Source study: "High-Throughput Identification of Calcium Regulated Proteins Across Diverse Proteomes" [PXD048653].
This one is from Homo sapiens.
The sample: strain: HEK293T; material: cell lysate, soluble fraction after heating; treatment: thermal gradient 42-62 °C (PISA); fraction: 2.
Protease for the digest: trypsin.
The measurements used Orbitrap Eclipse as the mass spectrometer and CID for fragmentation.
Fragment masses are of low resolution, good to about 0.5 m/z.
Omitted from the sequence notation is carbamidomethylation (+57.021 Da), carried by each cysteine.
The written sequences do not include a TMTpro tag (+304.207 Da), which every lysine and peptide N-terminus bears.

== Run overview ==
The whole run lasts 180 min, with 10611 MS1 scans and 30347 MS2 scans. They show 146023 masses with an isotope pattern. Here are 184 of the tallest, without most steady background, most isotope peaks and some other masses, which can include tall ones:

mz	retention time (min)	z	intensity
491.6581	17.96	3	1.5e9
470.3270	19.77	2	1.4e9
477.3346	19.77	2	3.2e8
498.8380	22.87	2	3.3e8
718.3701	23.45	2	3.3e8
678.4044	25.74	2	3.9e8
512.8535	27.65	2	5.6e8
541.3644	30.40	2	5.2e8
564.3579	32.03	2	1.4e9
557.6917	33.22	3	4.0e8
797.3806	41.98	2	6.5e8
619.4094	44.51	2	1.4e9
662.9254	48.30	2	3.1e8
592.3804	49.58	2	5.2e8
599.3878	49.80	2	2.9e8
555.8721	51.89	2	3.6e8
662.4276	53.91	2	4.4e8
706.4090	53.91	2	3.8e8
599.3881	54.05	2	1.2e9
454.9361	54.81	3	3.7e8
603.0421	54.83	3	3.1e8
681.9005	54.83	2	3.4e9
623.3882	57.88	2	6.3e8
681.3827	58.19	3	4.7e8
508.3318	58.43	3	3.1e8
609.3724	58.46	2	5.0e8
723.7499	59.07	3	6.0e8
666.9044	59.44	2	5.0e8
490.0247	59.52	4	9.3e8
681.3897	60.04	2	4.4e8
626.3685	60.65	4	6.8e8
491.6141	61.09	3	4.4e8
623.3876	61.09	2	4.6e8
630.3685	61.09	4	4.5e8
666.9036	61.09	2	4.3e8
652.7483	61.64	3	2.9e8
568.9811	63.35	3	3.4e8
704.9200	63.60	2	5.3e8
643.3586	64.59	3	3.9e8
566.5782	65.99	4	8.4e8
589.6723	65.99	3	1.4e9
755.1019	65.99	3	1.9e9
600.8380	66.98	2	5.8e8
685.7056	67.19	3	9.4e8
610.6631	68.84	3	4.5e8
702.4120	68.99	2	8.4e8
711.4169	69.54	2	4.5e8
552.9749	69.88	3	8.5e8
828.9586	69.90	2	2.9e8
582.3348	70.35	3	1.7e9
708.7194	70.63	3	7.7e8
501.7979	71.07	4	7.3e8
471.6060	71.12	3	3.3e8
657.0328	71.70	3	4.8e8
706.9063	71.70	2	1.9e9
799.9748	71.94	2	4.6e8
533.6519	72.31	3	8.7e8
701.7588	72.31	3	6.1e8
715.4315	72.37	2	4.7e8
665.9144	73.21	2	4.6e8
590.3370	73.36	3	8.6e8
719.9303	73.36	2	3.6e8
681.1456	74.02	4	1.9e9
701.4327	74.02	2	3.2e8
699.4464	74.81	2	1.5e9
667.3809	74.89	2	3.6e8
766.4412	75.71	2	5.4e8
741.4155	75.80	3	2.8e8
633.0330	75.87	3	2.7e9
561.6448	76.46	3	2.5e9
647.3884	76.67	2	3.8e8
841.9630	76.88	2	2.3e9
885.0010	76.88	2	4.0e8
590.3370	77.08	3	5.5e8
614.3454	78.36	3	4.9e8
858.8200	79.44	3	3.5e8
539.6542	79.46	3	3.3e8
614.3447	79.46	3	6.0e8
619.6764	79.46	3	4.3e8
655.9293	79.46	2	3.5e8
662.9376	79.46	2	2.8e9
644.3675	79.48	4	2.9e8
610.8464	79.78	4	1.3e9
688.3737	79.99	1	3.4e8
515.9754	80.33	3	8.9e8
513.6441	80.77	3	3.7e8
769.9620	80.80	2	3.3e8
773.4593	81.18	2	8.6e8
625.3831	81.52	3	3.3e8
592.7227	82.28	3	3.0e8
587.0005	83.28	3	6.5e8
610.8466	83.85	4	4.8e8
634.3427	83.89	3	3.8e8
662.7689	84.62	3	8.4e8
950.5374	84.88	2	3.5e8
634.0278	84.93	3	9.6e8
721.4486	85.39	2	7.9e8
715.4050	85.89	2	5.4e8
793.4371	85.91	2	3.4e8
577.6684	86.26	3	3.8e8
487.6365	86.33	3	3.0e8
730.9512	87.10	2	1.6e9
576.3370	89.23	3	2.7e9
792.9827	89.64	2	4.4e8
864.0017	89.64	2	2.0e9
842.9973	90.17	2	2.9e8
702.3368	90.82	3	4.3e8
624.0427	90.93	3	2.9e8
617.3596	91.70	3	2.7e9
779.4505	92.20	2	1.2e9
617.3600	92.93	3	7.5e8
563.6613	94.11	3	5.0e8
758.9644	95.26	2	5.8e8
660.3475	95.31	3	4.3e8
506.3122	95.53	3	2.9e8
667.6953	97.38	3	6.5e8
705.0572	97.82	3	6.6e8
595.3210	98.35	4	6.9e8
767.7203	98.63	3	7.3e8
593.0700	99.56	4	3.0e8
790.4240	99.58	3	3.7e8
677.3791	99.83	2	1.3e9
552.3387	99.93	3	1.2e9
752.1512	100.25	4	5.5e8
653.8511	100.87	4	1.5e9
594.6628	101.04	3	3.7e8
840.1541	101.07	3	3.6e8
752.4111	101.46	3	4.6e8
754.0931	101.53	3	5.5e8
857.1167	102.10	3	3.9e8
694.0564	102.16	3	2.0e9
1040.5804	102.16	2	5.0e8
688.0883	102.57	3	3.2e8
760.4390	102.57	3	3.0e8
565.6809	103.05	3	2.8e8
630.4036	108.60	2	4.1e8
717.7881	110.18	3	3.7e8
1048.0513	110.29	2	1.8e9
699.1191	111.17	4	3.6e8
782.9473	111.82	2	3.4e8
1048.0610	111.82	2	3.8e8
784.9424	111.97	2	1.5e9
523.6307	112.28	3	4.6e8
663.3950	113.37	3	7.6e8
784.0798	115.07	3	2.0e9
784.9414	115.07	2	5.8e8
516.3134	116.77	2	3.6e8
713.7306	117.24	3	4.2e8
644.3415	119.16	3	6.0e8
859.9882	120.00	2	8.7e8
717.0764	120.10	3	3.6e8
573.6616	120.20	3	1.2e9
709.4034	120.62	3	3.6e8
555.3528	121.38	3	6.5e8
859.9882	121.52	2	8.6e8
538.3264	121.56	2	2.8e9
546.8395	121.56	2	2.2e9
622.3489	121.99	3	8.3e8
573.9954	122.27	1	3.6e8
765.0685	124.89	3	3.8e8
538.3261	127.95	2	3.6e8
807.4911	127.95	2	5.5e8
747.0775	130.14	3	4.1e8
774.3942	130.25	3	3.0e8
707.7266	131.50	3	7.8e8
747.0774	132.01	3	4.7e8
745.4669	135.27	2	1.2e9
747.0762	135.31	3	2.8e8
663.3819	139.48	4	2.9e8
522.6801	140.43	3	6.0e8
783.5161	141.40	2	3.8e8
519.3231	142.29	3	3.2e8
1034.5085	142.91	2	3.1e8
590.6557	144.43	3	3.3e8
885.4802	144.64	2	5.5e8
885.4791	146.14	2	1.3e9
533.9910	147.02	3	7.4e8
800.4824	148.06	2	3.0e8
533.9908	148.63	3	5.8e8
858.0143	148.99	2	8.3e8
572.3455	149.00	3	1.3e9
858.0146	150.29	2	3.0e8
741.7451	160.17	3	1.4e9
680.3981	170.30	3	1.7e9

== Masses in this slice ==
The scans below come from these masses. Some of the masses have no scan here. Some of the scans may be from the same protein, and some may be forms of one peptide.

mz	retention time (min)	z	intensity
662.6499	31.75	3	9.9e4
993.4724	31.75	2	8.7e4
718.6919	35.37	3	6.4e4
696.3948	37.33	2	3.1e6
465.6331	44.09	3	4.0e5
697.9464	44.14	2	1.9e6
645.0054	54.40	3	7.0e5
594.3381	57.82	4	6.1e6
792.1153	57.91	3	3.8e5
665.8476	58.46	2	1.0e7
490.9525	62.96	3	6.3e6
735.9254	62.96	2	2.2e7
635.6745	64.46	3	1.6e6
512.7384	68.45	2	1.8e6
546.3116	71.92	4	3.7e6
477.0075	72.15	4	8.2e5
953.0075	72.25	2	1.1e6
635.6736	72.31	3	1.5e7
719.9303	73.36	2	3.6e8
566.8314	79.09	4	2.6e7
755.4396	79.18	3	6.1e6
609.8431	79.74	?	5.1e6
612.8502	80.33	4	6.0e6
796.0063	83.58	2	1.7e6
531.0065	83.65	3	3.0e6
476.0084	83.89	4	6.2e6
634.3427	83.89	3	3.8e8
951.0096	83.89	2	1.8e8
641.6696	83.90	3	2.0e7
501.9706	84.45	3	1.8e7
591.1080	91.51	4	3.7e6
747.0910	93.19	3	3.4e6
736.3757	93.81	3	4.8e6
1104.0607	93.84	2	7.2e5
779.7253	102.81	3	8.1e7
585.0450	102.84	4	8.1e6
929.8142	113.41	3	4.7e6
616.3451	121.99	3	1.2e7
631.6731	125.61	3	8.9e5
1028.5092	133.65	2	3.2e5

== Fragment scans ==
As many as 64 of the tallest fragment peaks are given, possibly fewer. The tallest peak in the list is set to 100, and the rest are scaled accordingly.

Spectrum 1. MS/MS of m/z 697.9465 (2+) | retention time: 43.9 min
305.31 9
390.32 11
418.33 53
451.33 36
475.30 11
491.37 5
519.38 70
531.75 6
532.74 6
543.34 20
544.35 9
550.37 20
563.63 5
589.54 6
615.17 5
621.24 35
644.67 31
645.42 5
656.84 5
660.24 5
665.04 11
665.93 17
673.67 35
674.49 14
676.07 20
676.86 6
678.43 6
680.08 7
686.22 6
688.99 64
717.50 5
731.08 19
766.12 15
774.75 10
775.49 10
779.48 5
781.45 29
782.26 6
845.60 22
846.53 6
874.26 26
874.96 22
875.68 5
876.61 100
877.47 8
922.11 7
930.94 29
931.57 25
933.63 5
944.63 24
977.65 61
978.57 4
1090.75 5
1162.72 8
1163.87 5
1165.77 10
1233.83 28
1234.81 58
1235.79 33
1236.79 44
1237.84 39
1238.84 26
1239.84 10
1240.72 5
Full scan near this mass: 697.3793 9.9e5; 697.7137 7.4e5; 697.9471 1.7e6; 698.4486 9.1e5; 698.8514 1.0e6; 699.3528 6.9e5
Interpretation: LTPTQVK (90%)
Source protein: Phosphatidylethanolamine-binding protein 1 (PEBP1, P30086) (or a close relative)
Labelled peaks:
  390.32 a1
  418.33 b1
  451.33 y1
  491.37 a2
  519.38 b2
  550.37 y2
  678.43 y3
  688.99 parent-H2O^2+
  717.50 b4
  779.48 y4
  845.60 b5
  846.53 b5 isotope
  876.61 y5
  877.47 y5 isotope
  944.63 b6
  977.65 y6
  978.57 y6 isotope

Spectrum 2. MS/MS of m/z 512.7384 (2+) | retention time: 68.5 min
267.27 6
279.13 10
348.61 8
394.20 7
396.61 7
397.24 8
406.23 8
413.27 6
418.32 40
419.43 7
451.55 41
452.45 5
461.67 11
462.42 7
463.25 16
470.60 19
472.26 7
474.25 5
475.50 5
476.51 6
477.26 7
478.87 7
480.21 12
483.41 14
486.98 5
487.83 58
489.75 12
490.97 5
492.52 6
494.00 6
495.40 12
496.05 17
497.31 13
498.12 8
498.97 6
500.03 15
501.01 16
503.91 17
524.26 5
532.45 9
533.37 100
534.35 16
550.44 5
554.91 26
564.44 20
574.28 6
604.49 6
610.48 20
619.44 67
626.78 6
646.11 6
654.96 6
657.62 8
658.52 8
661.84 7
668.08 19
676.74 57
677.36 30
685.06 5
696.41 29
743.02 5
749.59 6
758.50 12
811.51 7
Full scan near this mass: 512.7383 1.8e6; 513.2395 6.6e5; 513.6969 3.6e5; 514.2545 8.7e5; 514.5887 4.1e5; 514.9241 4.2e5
Interpretation: unknown

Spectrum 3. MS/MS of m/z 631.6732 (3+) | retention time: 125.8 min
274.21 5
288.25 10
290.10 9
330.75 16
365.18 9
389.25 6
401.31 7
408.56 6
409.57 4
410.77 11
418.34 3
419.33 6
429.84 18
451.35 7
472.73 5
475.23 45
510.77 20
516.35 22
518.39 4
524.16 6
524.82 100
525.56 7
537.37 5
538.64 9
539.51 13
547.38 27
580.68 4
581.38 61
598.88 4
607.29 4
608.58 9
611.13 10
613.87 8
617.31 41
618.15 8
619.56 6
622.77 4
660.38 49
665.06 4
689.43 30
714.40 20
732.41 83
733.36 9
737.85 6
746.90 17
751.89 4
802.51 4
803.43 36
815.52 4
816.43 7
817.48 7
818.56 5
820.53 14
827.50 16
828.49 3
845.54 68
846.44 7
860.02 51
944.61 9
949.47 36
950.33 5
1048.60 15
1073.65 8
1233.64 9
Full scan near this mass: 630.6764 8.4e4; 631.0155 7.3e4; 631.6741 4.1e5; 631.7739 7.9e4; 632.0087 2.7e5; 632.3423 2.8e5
Interpretation: NQICEVLDTDLIR (99%)
Source protein: T-complex protein 11-like protein 2 (TCP11L2, Q8N4U5)
Labelled peaks:
  288.25 y2
  330.75 b3^2+
  401.31 y3
  410.77 b4^2+
  419.33 b1
  472.73 y8^2+
  475.23 b5^2+
  516.35 y4
  524.82 b6^2+
  537.37 y9^2+
  547.38 b2
  581.38 b7^2+
  608.58 y10-H2O^2+
  617.31 y5 or y10^2+
  660.38 b3
  689.43 b9^2+
  714.40 y6-H2O
  732.41 y6
  733.36 y6 isotope
  746.90 b10^2+
  802.51 b4-H2O
  803.43 b11^2+
  820.53 b4
  827.50 y7-H2O
  845.54 y7
  846.44 y7 isotope
  860.02 b12^2+
  944.61 y8
  949.47 b5
  950.33 b5 isotope
  1048.60 b6
  1073.65 y9
  1233.64 y10

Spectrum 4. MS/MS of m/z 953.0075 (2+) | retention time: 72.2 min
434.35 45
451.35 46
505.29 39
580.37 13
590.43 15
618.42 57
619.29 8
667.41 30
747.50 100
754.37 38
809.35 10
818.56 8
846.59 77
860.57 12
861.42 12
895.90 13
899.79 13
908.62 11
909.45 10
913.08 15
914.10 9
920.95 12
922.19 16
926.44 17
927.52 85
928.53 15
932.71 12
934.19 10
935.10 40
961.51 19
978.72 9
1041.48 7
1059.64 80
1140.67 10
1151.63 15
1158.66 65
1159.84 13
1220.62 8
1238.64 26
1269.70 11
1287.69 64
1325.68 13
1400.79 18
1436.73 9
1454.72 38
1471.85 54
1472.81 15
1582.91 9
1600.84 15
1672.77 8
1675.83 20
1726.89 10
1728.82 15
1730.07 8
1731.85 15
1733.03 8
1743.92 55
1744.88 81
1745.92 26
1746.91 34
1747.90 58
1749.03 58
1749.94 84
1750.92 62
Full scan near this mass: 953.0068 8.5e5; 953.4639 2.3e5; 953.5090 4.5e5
Interpretation: EALEVDW[Trp->Kynurenin]SSEK (90%)
Source protein: SUMO-activating enzyme subunit 1 (SAE1, Q9UBE0)
Labelled peaks:
  434.35 b1
  451.35 y1
  505.29 b2
  580.37 y2
  590.43 a3
  618.42 b3
  619.29 b3 isotope
  667.41 y3
  747.50 b4
  754.37 y4
  818.56 a5
  846.59 b5
  926.44 y5-H2O
  927.52 y5-NH3
  928.53 y5-NH3 isotope
  961.51 b6
  1041.48 y6-H2O
  1059.64 y6
  1140.67 y7-H2O
  1151.63 b7
  1158.66 y7
  1159.84 y7 isotope
  1220.62 b8-H2O
  1238.64 b8
  1269.70 y8-H2O
  1287.69 y8
  1325.68 b9
  1400.79 y9
  1436.73 b10-H2O
  1454.72 b10
  1471.85 y10
  1472.81 y10 isotope

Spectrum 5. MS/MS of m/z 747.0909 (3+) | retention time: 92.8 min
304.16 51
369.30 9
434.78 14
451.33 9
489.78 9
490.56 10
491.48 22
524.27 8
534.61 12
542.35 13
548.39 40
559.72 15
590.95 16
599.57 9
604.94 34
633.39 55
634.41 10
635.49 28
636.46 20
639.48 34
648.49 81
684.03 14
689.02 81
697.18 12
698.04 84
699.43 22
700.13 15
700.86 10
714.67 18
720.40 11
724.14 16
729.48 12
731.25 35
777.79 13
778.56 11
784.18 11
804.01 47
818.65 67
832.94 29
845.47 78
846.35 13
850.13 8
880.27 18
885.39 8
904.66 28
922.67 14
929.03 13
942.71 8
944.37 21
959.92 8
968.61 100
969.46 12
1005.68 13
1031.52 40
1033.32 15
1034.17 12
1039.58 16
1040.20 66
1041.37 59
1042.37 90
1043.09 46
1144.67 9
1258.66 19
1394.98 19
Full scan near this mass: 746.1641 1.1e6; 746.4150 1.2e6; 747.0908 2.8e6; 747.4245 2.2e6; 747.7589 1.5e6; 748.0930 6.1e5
Interpretation: KMINLSVPDTIDER (99%)
Source protein: Plastin-3 (PLS3, P13797) (or a close relative)
Labelled peaks:
  304.16 y2
  369.30 b1^2+
  434.78 b2^2+
  491.48 b3^2+
  548.39 b4^2+
  604.94 b5^2+
  633.39 y5
  634.41 y5 isotope
  648.49 b6^2+
  689.02 b7-H2O^2+
  698.04 b7^2+
  804.01 b9^2+
  845.47 y7
  846.35 y7 isotope
  944.37 y8
  968.61 b12^2+
  1031.52 y9
  1033.32 b13^2+
  1144.67 y10
  1258.66 y11
  1394.98 b7

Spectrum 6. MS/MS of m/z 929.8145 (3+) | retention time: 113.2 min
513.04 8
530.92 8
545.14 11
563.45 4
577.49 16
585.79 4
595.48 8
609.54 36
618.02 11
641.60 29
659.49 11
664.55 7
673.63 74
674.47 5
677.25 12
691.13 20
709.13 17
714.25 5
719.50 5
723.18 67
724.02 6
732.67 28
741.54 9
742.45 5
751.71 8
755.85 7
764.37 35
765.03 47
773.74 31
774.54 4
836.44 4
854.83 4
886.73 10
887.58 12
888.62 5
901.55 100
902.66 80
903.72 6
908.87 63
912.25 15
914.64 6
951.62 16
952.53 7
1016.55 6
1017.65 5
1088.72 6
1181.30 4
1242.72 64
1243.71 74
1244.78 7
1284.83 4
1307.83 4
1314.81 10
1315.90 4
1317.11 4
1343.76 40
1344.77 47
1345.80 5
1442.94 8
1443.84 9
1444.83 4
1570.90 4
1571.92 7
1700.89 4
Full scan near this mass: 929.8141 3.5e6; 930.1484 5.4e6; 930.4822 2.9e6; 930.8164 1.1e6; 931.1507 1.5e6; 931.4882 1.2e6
Interpretation: GLTM[Oxidation]LDHEQVTPEDPGAQFLIR (90%)
Source protein: SUMO-activating enzyme subunit 1 (SAE1, Q9UBE0)
Labelled peaks:
  545.14 b7^2+
  609.54 b8^2+
  659.49 y5-NH3
  673.63 b9^2+
  723.18 b10^2+
  764.37 b11-H2O^2+
  773.74 b11^2+
  836.44 b5
  886.73 b13^2+
  901.55 y8
  951.62 b6
  952.53 b6 isotope
  1016.55 y9
  1017.65 y9 isotope
  1088.72 b7
  1242.72 y11
  1343.76 y12
  1442.94 y13
  1444.83 b10
  1570.90 y14

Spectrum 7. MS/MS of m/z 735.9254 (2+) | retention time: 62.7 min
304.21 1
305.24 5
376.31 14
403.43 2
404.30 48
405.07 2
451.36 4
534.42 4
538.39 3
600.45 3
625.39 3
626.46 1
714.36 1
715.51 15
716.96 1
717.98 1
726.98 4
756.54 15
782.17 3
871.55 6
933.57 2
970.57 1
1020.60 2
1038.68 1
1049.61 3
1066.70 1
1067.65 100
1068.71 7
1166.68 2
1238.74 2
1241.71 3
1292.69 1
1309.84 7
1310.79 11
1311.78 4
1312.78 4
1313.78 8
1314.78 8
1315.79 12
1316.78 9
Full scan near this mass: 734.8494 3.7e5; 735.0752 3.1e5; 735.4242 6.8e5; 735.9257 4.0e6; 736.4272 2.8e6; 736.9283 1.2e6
Interpretation: VPVDW[Dioxidation]SK (90%)
Source protein: Plastin-3 (PLS3, P13797)
Labelled peaks:
  376.31 a1
  404.30 b1
  451.36 y1
  534.42 y6^2+
  538.39 y2
  600.45 b3
  715.51 b4
  726.98 parent-H2O^2+
  756.54 y3
  871.55 y4
  933.57 b5
  1020.60 b6
  1049.61 y6-H2O
  1067.65 y6
  1068.71 y6 isotope

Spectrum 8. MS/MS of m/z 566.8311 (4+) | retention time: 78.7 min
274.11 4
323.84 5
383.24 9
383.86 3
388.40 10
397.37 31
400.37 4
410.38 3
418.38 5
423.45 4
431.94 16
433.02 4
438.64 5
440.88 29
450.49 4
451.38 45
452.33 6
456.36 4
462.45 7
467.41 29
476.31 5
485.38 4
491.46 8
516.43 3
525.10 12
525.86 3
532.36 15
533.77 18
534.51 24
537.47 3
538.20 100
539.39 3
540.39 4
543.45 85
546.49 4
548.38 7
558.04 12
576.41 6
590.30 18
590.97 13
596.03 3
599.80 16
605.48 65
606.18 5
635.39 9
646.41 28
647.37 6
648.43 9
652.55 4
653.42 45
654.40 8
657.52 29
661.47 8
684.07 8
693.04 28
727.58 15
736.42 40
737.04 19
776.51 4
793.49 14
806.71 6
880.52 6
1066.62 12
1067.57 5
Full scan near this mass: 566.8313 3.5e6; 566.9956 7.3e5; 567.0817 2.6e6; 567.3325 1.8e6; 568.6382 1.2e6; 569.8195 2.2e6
Interpretation: INNFSADIKDSK (99%)
Source protein: Plastin-3 (PLS3, P13797)
Labelled peaks:
  397.37 b4^2+
  418.38 b1
  440.88 b5^2+
  451.38 y1
  452.33 y1 isotope
  467.41 b6-H2O^2+
  476.31 b6^2+
  491.46 y8^3+
  525.10 b7-H2O^2+
  532.36 b2
  533.77 b7^2+
  538.20 y2
  539.39 y2 isotope
  543.45 y4^2+
  590.30 b8^2+
  635.39 y3-H2O
  646.41 b3
  647.37 b3 isotope
  648.43 y6-H2O^2+
  653.42 y3
  654.40 y3 isotope
  657.52 y6^2+
  684.07 y7-H2O^2+
  693.04 y7^2+
  727.58 y8-H2O^2+
  736.42 y8^2+
  776.51 b4-NH3
  793.49 b4
  806.71 b9^2+
  880.52 b5
  1066.62 b7
  1067.57 b7 isotope

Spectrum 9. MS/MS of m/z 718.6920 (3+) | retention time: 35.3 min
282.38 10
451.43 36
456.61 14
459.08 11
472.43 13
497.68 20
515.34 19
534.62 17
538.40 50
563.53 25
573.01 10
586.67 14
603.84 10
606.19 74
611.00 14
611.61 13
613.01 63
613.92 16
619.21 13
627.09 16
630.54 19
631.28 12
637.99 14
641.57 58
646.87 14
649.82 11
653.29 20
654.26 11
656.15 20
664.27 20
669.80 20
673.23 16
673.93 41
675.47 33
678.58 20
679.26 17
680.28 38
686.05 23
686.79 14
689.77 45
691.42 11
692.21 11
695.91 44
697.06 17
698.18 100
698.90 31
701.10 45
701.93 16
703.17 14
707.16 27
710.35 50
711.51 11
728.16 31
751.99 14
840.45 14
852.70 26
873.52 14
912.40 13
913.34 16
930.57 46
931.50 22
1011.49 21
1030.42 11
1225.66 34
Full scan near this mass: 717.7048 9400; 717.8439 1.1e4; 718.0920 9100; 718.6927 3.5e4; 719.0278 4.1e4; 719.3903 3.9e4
Interpretation: DGSCSTVGGVGYGDSK (99%)
Source protein: Zinc finger protein 277 (ZNF277, Q9NRM2)
Labelled peaks:
  451.43 y1
  515.34 y7^2+
  538.40 y2
  563.53 b9^2+ or y9-H2O^2+
  603.84 b10-H2O^2+
  613.01 b10^2+
  641.57 b11^2+
  653.29 y3
  654.26 y3 isotope
  710.35 y4
  711.51 y4 isotope
  852.70 b15^2+
  873.52 y5
  912.40 b6
  930.57 y6
  931.50 y6 isotope
  1011.49 b7

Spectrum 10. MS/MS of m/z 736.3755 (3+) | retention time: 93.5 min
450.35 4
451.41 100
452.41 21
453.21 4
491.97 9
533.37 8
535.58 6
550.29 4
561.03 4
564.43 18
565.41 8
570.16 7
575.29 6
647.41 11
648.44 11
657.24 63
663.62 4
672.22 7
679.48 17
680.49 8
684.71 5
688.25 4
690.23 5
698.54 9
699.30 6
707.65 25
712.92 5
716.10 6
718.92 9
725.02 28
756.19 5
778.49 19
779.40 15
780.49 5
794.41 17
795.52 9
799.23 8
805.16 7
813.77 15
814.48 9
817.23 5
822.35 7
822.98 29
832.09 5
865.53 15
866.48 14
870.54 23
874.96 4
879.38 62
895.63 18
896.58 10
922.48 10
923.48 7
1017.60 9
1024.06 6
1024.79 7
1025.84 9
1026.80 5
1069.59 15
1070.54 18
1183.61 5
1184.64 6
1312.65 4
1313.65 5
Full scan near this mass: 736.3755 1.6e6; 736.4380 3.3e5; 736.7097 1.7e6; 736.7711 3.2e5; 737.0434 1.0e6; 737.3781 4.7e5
Interpretation: DINMSGFNETDDLK (99%)
Source protein: Plastin-3 (PLS3, P13797)
Labelled peaks:
  451.41 y1
  452.41 y1 isotope
  533.37 b2
  564.43 y2
  565.41 y2 isotope
  647.41 b3
  657.24 b9^2+
  679.48 y3
  680.49 y3 isotope
  698.54 b10-H2O^2+
  707.65 b10^2+
  778.49 b4
  794.41 y4
  795.52 y4 isotope
  822.35 b12^2+
  865.53 b5
  879.38 b13^2+
  895.63 y5
  896.58 y5 isotope
  922.48 b6
  923.48 b6 isotope
  1069.59 b7
  1183.61 b8
  1312.65 b9

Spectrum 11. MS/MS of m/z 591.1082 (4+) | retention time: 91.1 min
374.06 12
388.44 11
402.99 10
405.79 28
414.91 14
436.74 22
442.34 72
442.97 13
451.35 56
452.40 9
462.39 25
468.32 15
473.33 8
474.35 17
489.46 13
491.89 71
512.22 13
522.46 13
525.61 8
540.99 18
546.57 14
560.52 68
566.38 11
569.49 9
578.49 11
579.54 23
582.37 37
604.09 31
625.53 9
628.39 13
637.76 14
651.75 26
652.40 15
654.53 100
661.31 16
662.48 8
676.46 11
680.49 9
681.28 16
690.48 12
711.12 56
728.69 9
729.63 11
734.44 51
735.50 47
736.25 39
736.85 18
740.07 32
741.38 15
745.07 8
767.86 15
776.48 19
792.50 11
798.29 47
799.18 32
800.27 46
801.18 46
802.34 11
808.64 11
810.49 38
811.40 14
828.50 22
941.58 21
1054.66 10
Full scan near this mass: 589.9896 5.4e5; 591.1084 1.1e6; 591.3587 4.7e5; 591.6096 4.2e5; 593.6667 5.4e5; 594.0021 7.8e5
Interpretation: YCLSILTSHVKK (99%)
Source protein: Elongator complex protein 1 (ELP1, O95163)
Labelled peaks:
  442.34 y2^2+
  451.35 y1
  452.40 y1 isotope
  468.32 b1
  491.89 y3^2+
  560.52 y4^2+
  578.49 b7^2+
  604.09 y5^2+
  628.39 b2
  654.53 y6^2+
  690.48 b9^2+
  711.12 y7^2+
  740.07 b10^2+
  741.38 b3
  767.86 y8^2+
  828.50 b4
  941.58 b5
  1054.66 b6

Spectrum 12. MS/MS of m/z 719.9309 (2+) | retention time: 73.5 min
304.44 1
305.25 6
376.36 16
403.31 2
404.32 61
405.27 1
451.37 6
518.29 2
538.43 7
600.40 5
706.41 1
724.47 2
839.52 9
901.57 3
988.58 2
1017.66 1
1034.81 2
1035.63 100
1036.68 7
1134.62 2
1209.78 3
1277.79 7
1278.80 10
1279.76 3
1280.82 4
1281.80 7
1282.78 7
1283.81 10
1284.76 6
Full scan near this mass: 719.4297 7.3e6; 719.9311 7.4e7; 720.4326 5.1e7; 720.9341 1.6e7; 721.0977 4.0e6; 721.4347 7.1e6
Compared with scan 7, this peptide measures about 31.99 Da lighter. Shared peaks include scan 7's b1, b3, y1 and y2. Shifted by that mass: that scan's b5 to 901.57, b6 to 988.58, y3 to 724.47, y4 to 839.52, y6 to 1035.63.
Interpretation: VPVDWSK (99%)
Source protein: Plastin-3 (PLS3, P13797)
Labelled peaks:
  376.36 a1
  404.32 b1
  405.27 b1 isotope
  451.37 y1
  518.29 y6^2+
  538.43 y2
  600.40 b3
  724.47 y3
  839.52 y4
  901.57 b5
  988.58 b6
  1017.66 y6-H2O
  1035.63 y6
  1036.68 y6 isotope

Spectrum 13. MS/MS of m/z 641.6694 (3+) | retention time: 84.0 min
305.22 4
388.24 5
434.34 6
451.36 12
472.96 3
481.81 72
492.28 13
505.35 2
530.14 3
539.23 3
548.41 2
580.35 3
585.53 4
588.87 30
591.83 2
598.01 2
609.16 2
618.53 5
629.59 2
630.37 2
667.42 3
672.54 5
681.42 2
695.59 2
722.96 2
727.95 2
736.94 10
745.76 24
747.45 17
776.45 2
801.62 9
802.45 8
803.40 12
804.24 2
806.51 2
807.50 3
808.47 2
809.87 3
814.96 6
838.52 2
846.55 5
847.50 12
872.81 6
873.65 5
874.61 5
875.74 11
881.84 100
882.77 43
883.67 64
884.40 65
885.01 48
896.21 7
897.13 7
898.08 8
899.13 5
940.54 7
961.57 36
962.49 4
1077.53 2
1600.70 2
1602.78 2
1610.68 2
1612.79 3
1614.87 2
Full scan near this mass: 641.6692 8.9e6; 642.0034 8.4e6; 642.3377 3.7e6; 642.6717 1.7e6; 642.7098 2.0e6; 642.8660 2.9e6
Interpretation: unknown

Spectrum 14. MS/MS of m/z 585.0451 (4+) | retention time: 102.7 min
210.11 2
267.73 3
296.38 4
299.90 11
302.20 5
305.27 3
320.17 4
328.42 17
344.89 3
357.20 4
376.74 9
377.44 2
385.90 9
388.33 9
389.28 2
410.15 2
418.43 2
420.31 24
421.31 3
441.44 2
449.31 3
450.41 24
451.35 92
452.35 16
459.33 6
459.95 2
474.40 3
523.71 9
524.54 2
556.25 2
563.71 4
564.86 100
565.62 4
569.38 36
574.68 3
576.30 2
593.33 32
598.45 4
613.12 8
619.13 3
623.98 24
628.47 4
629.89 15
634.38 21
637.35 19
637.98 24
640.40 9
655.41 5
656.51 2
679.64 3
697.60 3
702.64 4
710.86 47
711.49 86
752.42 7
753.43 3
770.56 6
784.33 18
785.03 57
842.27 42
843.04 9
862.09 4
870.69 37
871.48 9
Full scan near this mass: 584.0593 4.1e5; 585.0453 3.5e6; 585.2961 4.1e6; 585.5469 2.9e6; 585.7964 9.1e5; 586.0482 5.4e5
Interpretation: DPPHNNFFFFDGM[Oxidation]K (99%)
Source protein: SUMO-activating enzyme subunit 1 (SAE1, Q9UBE0)
Labelled peaks:
  299.90 y2^2+
  328.42 y3^2+
  385.90 y4^2+
  420.31 b1
  421.31 b1 isotope
  451.35 y1
  452.35 y1 isotope
  598.45 y2
  637.35 b8^2+ or y3-H2O
  655.41 y3
  656.51 y3 isotope
  710.86 b9^2+
  752.42 y4-H2O
  770.56 y4
  784.33 b10^2+
  842.27 b11^2+
  870.69 b12^2+

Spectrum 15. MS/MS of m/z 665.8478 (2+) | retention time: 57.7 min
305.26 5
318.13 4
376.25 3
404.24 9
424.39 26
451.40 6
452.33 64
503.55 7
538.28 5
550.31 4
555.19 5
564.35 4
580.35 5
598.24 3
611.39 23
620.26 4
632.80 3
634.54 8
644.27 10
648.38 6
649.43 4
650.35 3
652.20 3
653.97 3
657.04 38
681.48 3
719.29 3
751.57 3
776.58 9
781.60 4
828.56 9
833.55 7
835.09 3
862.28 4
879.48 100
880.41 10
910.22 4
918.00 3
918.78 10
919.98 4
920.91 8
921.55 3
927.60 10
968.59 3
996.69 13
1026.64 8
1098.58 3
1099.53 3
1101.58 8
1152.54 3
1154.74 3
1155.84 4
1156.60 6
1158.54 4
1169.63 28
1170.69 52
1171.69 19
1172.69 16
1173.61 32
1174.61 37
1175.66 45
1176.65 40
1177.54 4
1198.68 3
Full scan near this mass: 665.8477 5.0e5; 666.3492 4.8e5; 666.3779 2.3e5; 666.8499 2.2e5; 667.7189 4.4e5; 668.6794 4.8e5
Interpretation: FPLNGYCR (95%)
Source protein: BTB/POZ domain-containing protein KCTD15 (KCTD15, Q96SI1)
Labelled peaks:
  318.13 y2-NH3
  424.39 a1
  452.33 b1
  538.28 y4-NH3
  555.19 y4
  634.54 a3
  644.27 b3-H2O
  657.04 parent-H2O^2+
  776.58 b4
  833.55 b5
  879.48 y7
  880.41 y7 isotope
  968.59 a6
  996.69 b6
  1156.60 b7

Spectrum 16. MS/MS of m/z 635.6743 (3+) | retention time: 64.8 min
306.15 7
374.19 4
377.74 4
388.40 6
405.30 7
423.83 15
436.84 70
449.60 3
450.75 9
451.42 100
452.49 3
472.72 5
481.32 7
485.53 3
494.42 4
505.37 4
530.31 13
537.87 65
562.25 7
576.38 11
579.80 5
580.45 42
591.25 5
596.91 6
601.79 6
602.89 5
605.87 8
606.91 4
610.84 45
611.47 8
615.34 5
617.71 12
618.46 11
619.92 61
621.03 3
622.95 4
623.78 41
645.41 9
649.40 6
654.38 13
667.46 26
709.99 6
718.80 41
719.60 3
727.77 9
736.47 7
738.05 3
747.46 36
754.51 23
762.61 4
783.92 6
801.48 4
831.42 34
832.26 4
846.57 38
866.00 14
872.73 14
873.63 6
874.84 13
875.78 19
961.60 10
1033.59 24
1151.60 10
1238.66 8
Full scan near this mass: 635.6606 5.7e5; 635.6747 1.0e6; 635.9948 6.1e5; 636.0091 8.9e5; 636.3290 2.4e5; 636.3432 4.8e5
The same neutral mass as scan 4, in a different charge state, but 7 min earlier. Shared peaks include scan 4's b5, b6, b7, b8, y1, y2, y3 and y4.
Interpretation: EALEVDW[Trp->Kynurenin]SSEK (90%)
Source protein: SUMO-activating enzyme subunit 1 (SAE1, Q9UBE0)
Labelled peaks:
  377.74 y4^2+
  423.83 b5^2+
  451.42 y1
  452.49 y1 isotope
  481.32 b6^2+
  505.37 b2
  530.31 y6^2+
  576.38 b7^2+
  579.80 y7^2+
  580.45 y2
  610.84 b8-H2O^2+
  618.46 b3
  619.92 b8^2+
  649.40 y3-H2O
  654.38 b9-H2O^2+
  667.46 y3
  747.46 b4
  754.51 y4
  846.57 b5
  961.60 b6
  1151.60 b7
  1238.66 b8

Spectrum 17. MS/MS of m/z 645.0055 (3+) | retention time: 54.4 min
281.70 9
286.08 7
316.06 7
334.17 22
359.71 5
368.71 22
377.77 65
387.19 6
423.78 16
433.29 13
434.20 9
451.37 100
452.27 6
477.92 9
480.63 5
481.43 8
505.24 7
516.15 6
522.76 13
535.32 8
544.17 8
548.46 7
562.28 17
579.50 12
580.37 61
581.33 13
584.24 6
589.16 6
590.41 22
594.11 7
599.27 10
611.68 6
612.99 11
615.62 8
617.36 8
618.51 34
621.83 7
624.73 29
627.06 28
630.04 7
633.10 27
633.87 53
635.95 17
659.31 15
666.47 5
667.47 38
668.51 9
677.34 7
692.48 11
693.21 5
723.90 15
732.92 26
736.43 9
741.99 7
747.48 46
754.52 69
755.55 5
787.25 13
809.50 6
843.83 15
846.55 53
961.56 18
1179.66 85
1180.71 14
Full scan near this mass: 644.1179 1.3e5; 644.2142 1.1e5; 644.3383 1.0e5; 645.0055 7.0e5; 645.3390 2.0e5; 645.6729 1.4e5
Relative to scan 16, the neutral mass is about 27.99 Da heavier. Recurring here: that scan's b5^2+, b6, b6^2+, y1, y2, y3, y4 and y4^2+. Moved by the same mass, divided by the ion's charge: that scan's b7 to 1179.66, b8^2+ to 633.87, y6^2+ to 544.17, y7^2+ to 594.11.
Interpretation: EALEVDW[Dioxidation]SSEK (90%)
Source protein: SUMO-activating enzyme subunit 1 (SAE1, Q9UBE0)
Labelled peaks:
  334.17 y3^2+
  377.77 y4^2+
  423.78 b5^2+
  433.29 y1-H2O
  451.37 y1
  452.27 y1 isotope
  477.92 y5-H2O^2+
  481.43 b6^2+
  505.24 b2
  535.32 y6-H2O^2+
  544.17 y6^2+
  580.37 y2
  581.33 y2 isotope
  590.41 a3 or b7^2+
  594.11 y7^2+
  618.51 b3
  633.87 b8^2+
  667.47 y3
  668.51 y3 isotope
  677.34 b9^2+
  732.92 b10-H2O^2+
  736.43 y4-H2O
  747.48 b4
  754.52 y4
  755.55 y4 isotope
  846.55 b5
  961.56 b6
  1179.66 b7
  1180.71 b7 isotope

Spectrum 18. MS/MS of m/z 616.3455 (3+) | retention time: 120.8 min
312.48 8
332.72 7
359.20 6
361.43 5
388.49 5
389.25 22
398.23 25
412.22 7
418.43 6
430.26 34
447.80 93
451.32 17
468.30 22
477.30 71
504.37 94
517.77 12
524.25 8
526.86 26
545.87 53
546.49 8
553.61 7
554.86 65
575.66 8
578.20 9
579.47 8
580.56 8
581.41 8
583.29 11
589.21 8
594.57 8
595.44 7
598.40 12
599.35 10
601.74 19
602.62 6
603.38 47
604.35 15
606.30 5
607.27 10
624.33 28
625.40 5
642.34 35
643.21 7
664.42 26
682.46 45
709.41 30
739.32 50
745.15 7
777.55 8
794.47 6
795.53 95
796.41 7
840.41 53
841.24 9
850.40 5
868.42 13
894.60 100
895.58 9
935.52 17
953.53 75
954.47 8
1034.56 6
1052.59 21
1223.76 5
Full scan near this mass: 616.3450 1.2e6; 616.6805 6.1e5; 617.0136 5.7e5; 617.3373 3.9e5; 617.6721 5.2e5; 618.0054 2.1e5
Interpretation: LYTLVLTD[Dehydrated]PDAPSR (45%); alternatively LYTLVLTDPD[Dehydrated]APSR (30%); alternatively LYTLVLT[Dehydrated]DPDAPSR (10%)
The doubt is over which residue is modified.
Source protein: Phosphatidylethanolamine-binding protein 1 (PEBP1, P30086)
Labelled peaks (top candidate):
  359.20 y3
  418.43 b1
  430.26 y4
  447.80 b5^2+
  468.30 y9-H2O^2+
  477.30 y9^2+
  504.37 b6^2+
  517.77 y10-H2O^2+
  526.86 y10^2+
  545.87 b7-H2O^2+
  554.86 b7^2+
  581.41 b2
  583.29 y11^2+
  594.57 b8-H2O^2+
  603.38 b8^2+
  624.33 y6-H2O
  625.40 y6-H2O isotope
  642.34 y6
  643.21 y6 isotope
  664.42 b3-H2O
  682.46 b3
  709.41 b10^2+
  739.32 y7
  745.15 b11^2+
  777.55 b4-H2O
  795.53 b4
  796.41 b4 isotope
  840.41 y8
  841.24 y8 isotope
  894.60 b5
  895.58 b5 isotope
  935.52 y9-H2O
  953.53 y9
  954.47 y9 isotope
  1034.56 y10-H2O
  1052.59 y10

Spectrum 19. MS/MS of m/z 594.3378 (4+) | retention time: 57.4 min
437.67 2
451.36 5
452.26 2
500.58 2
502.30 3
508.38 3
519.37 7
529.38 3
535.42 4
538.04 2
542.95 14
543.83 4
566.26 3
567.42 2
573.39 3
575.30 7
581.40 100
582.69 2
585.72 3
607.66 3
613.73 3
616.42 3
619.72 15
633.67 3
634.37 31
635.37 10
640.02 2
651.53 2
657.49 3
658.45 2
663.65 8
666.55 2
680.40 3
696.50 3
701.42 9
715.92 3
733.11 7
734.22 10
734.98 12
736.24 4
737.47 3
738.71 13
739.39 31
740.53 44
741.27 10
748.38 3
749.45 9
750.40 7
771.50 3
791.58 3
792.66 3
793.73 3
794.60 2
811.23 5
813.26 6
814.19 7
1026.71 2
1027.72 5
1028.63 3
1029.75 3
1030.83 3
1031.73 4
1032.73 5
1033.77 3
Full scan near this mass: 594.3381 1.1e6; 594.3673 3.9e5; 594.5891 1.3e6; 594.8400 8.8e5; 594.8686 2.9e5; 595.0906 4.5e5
Interpretation: VDDDRKHEIEAAIVR (90%)
Source protein: Cullin-3 (CUL3, Q13618)
Labelled peaks:
  529.38 y5
  542.95 y11^3+
  581.40 y12^3+
  619.72 y13^3+
  634.37 b3
  635.37 b3 isotope
  663.65 b12^3+
  701.42 b13^3+
  734.22 b14^3+
  749.45 b4
  771.50 y7

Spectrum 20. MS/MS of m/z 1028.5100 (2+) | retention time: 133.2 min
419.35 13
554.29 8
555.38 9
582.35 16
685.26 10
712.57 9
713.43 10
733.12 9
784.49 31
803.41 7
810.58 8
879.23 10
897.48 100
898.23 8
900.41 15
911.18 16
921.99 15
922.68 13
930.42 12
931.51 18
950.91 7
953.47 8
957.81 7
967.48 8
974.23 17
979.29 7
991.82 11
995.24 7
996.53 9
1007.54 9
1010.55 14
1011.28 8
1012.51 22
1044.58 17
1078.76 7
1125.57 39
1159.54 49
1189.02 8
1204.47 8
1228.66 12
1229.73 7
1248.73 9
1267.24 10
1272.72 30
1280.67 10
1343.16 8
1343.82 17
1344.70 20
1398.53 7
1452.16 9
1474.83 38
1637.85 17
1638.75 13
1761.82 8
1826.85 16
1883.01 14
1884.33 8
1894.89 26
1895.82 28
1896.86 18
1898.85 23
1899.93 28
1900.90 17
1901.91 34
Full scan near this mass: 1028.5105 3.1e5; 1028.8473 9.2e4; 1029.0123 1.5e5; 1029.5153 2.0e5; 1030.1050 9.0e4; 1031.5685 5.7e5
Interpretation: NYMAFLDSQTATFSR (99%)
Source protein: Elongator complex protein 1 (ELP1, O95163)
Labelled peaks:
  419.35 b1
  582.35 b2
  685.26 a3
  713.43 b3
  784.49 b4
  897.48 y8
  931.51 b5
  1012.51 y9
  1044.58 b6
  1125.57 y10
  1159.54 b7
  1228.66 b8-H2O
  1272.72 y11
  1343.82 y12
  1474.83 y13
  1637.85 y14
  1638.75 y14 isotope

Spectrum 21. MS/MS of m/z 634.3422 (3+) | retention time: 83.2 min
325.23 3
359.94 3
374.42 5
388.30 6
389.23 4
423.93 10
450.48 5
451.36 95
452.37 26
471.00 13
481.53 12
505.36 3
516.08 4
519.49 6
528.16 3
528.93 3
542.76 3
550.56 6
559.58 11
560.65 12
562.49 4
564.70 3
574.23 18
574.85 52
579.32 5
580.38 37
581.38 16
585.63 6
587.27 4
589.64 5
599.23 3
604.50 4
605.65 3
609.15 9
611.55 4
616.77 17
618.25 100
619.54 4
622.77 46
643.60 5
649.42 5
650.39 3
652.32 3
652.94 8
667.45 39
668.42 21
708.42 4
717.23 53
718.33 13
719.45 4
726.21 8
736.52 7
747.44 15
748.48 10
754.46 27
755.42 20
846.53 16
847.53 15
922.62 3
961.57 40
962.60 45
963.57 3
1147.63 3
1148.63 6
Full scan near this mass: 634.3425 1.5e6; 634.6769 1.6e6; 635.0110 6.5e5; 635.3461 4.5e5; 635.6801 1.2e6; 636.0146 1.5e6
Against scan 4, the neutral mass is about 4.00 Da lighter. Shared peaks include that scan's b2, b4, b5, b6, y1, y2, y3 and y4. Moved by the same mass: scan 4's b7 to 1147.63.
Interpretation: EALEVDWSSEK (99%)
Source protein: SUMO-activating enzyme subunit 1 (SAE1, Q9UBE0)
Labelled peaks:
  423.93 b5^2+
  451.36 y1
  452.37 y1 isotope
  471.00 y5^2+
  481.53 b6^2+
  505.36 b2
  574.23 b7^2+
  580.38 y2
  581.38 y2 isotope
  618.25 b8^2+
  649.42 y3-H2O
  652.32 b9-H2O^2+
  667.45 y3
  668.42 y3 isotope
  717.23 b10-H2O^2+
  736.52 y4-H2O
  747.44 b4
  754.46 y4
  846.53 b5
  961.57 b6
  1147.63 b7

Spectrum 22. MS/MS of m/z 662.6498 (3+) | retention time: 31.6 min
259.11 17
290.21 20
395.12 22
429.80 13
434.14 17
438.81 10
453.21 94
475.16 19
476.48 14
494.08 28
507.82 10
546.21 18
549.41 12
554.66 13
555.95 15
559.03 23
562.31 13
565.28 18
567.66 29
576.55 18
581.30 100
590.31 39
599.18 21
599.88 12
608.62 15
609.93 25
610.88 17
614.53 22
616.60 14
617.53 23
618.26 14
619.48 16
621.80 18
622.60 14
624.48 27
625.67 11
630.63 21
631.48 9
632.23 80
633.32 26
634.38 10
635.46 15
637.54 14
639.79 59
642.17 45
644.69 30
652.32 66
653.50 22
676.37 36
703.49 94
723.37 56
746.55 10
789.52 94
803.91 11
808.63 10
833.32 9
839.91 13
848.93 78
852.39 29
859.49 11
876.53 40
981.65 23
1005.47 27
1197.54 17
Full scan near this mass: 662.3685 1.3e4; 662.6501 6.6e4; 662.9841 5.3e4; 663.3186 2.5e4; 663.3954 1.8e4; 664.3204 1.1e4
Interpretation: EAGGGISEEEAAQYDR (99%)
Source protein: SUMO-activating enzyme subunit 1 (SAE1, Q9UBE0)
Labelled peaks:
  290.21 y2
  453.21 y3
  555.95 y9^2+
  559.03 b9-H2O^2+
  562.31 b3
  581.30 y4
  599.18 y10^2+
  619.48 b4
  632.23 b10^2+
  652.32 y5
  653.50 y5 isotope
  676.37 b5
  703.49 b12^2+
  723.37 y6
  789.52 b6
  839.91 b14-H2O^2+
  848.93 b14^2+
  852.39 y7
  876.53 b7
  1005.47 b8
  1197.54 y10

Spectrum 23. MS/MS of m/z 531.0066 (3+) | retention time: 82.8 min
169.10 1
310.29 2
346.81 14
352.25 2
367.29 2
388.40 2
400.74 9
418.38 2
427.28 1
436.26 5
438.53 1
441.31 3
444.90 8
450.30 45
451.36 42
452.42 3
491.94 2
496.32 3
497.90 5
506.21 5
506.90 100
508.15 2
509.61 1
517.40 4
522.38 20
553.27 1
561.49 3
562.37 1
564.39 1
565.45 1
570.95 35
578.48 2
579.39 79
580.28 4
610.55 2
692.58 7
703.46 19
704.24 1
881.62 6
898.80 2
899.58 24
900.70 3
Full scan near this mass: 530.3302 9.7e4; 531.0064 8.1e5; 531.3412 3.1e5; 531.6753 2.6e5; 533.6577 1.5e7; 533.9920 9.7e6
Interpretation: LVGEPVLGAK (99%)
Source protein: Superkiller complex protein 2 (SKIC2, Q15477)
Labelled peaks:
  346.81 y4^2+
  400.74 b5^2+
  441.31 b6-H2O^2+
  444.90 y6^2+
  450.30 b6^2+
  451.36 y1
  452.42 y1 isotope
  497.90 b7-H2O^2+
  506.90 b7^2+
  517.40 b2
  522.38 y2
  561.49 y3-H2O
  562.37 y3-H2O isotope
  570.95 b9^2+
  579.39 y3
  580.28 y3 isotope
  692.58 y4
  703.46 b4
  881.62 b6-H2O
  899.58 b6
  900.70 b6 isotope

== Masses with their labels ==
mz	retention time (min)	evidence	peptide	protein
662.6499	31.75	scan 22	EAGGGISEEEAAQYDR	SAE1
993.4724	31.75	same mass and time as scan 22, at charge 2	EAGGGISEEEAAQYDR	SAE1
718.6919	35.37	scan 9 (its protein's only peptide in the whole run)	DGSCSTVGGVGYGDSK	ZNF277 (rests on one peptide)
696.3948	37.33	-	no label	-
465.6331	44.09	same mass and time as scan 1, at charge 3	LTPTQVK	PEBP1 (or a close relative)
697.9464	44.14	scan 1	LTPTQVK	PEBP1 (or a close relative)
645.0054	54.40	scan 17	EALEVDW[Dioxidation]SSEK	SAE1
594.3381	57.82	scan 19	VDDDRKHEIEAAIVR	CUL3
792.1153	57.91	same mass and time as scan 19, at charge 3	VDDDRKHEIEAAIVR	CUL3
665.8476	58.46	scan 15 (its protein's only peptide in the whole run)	FPLNGYCR	KCTD15 (rests on one peptide)
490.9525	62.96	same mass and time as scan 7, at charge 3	VPVDW[Dioxidation]SK	PLS3
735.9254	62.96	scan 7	VPVDW[Dioxidation]SK	PLS3
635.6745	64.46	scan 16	EALEVDW[Trp->Kynurenin]SSEK	SAE1
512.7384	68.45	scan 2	no label	-
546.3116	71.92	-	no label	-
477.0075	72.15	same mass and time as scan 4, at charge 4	EALEVDW[Trp->Kynurenin]SSEK	SAE1
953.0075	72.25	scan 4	EALEVDW[Trp->Kynurenin]SSEK	SAE1
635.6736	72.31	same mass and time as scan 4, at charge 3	EALEVDW[Trp->Kynurenin]SSEK	SAE1
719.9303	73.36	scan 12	VPVDWSK	PLS3
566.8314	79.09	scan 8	INNFSADIKDSK	PLS3
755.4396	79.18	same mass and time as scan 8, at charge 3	INNFSADIKDSK	PLS3
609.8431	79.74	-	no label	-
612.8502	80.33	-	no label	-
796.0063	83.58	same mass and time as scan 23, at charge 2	LVGEPVLGAK	SKIC2
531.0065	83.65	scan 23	LVGEPVLGAK	SKIC2
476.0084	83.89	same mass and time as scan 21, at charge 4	EALEVDWSSEK	SAE1
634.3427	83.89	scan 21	EALEVDWSSEK	SAE1
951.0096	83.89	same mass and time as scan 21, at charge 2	EALEVDWSSEK	SAE1
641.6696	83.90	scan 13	no label	-
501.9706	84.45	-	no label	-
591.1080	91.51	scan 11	YCLSILTSHVKK	ELP1
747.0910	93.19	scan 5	KMINLSVPDTIDER	PLS3 (or a close relative)
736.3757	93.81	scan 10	DINMSGFNETDDLK	PLS3
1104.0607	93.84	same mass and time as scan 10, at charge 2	DINMSGFNETDDLK	PLS3
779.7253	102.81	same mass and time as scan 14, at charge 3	DPPHNNFFFFDGM[Oxidation]K	SAE1
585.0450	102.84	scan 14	DPPHNNFFFFDGM[Oxidation]K	SAE1
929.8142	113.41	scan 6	GLTM[Oxidation]LDHEQVTPEDPGAQFLIR	SAE1
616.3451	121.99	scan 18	LYTLVLTD[Dehydrated]PDAPSR (site uncertain)	PEBP1
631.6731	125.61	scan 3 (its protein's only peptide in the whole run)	NQICEVLDTDLIR	TCP11L2 (rests on one peptide)
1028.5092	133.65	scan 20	NYMAFLDSQTATFSR	ELP1

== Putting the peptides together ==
- Scans 1 and 18: 2 peptides of Phosphatidylethanolamine-binding protein 1 (PEBP1, P30086). These scans cover residues 41-47 and 63-76 of its 187 residues. 1 of the peptides could also come from a close relative.
- Scans 4, 6, 14, 16, 17, 21 and 22: 4 peptides of SUMO-activating enzyme subunit 1 (SAE1, Q9UBE0). These scans cover residues 6-21, 62-83, 218-228 and 322-335 of its 346 residues.
- Scans 5, 7, 8, 10 and 12: 4 peptides of Plastin-3 (PLS3, P13797). These scans cover residues 168-181, 289-300, 322-335 and 438-444 of its 630 residues. 1 of the peptides could also come from a close relative.
- Scans 11 and 20: 2 peptides of Elongator complex protein 1 (ELP1, O95163). These scans cover residues 835-846 and 1119-1133 of its 1332 residues.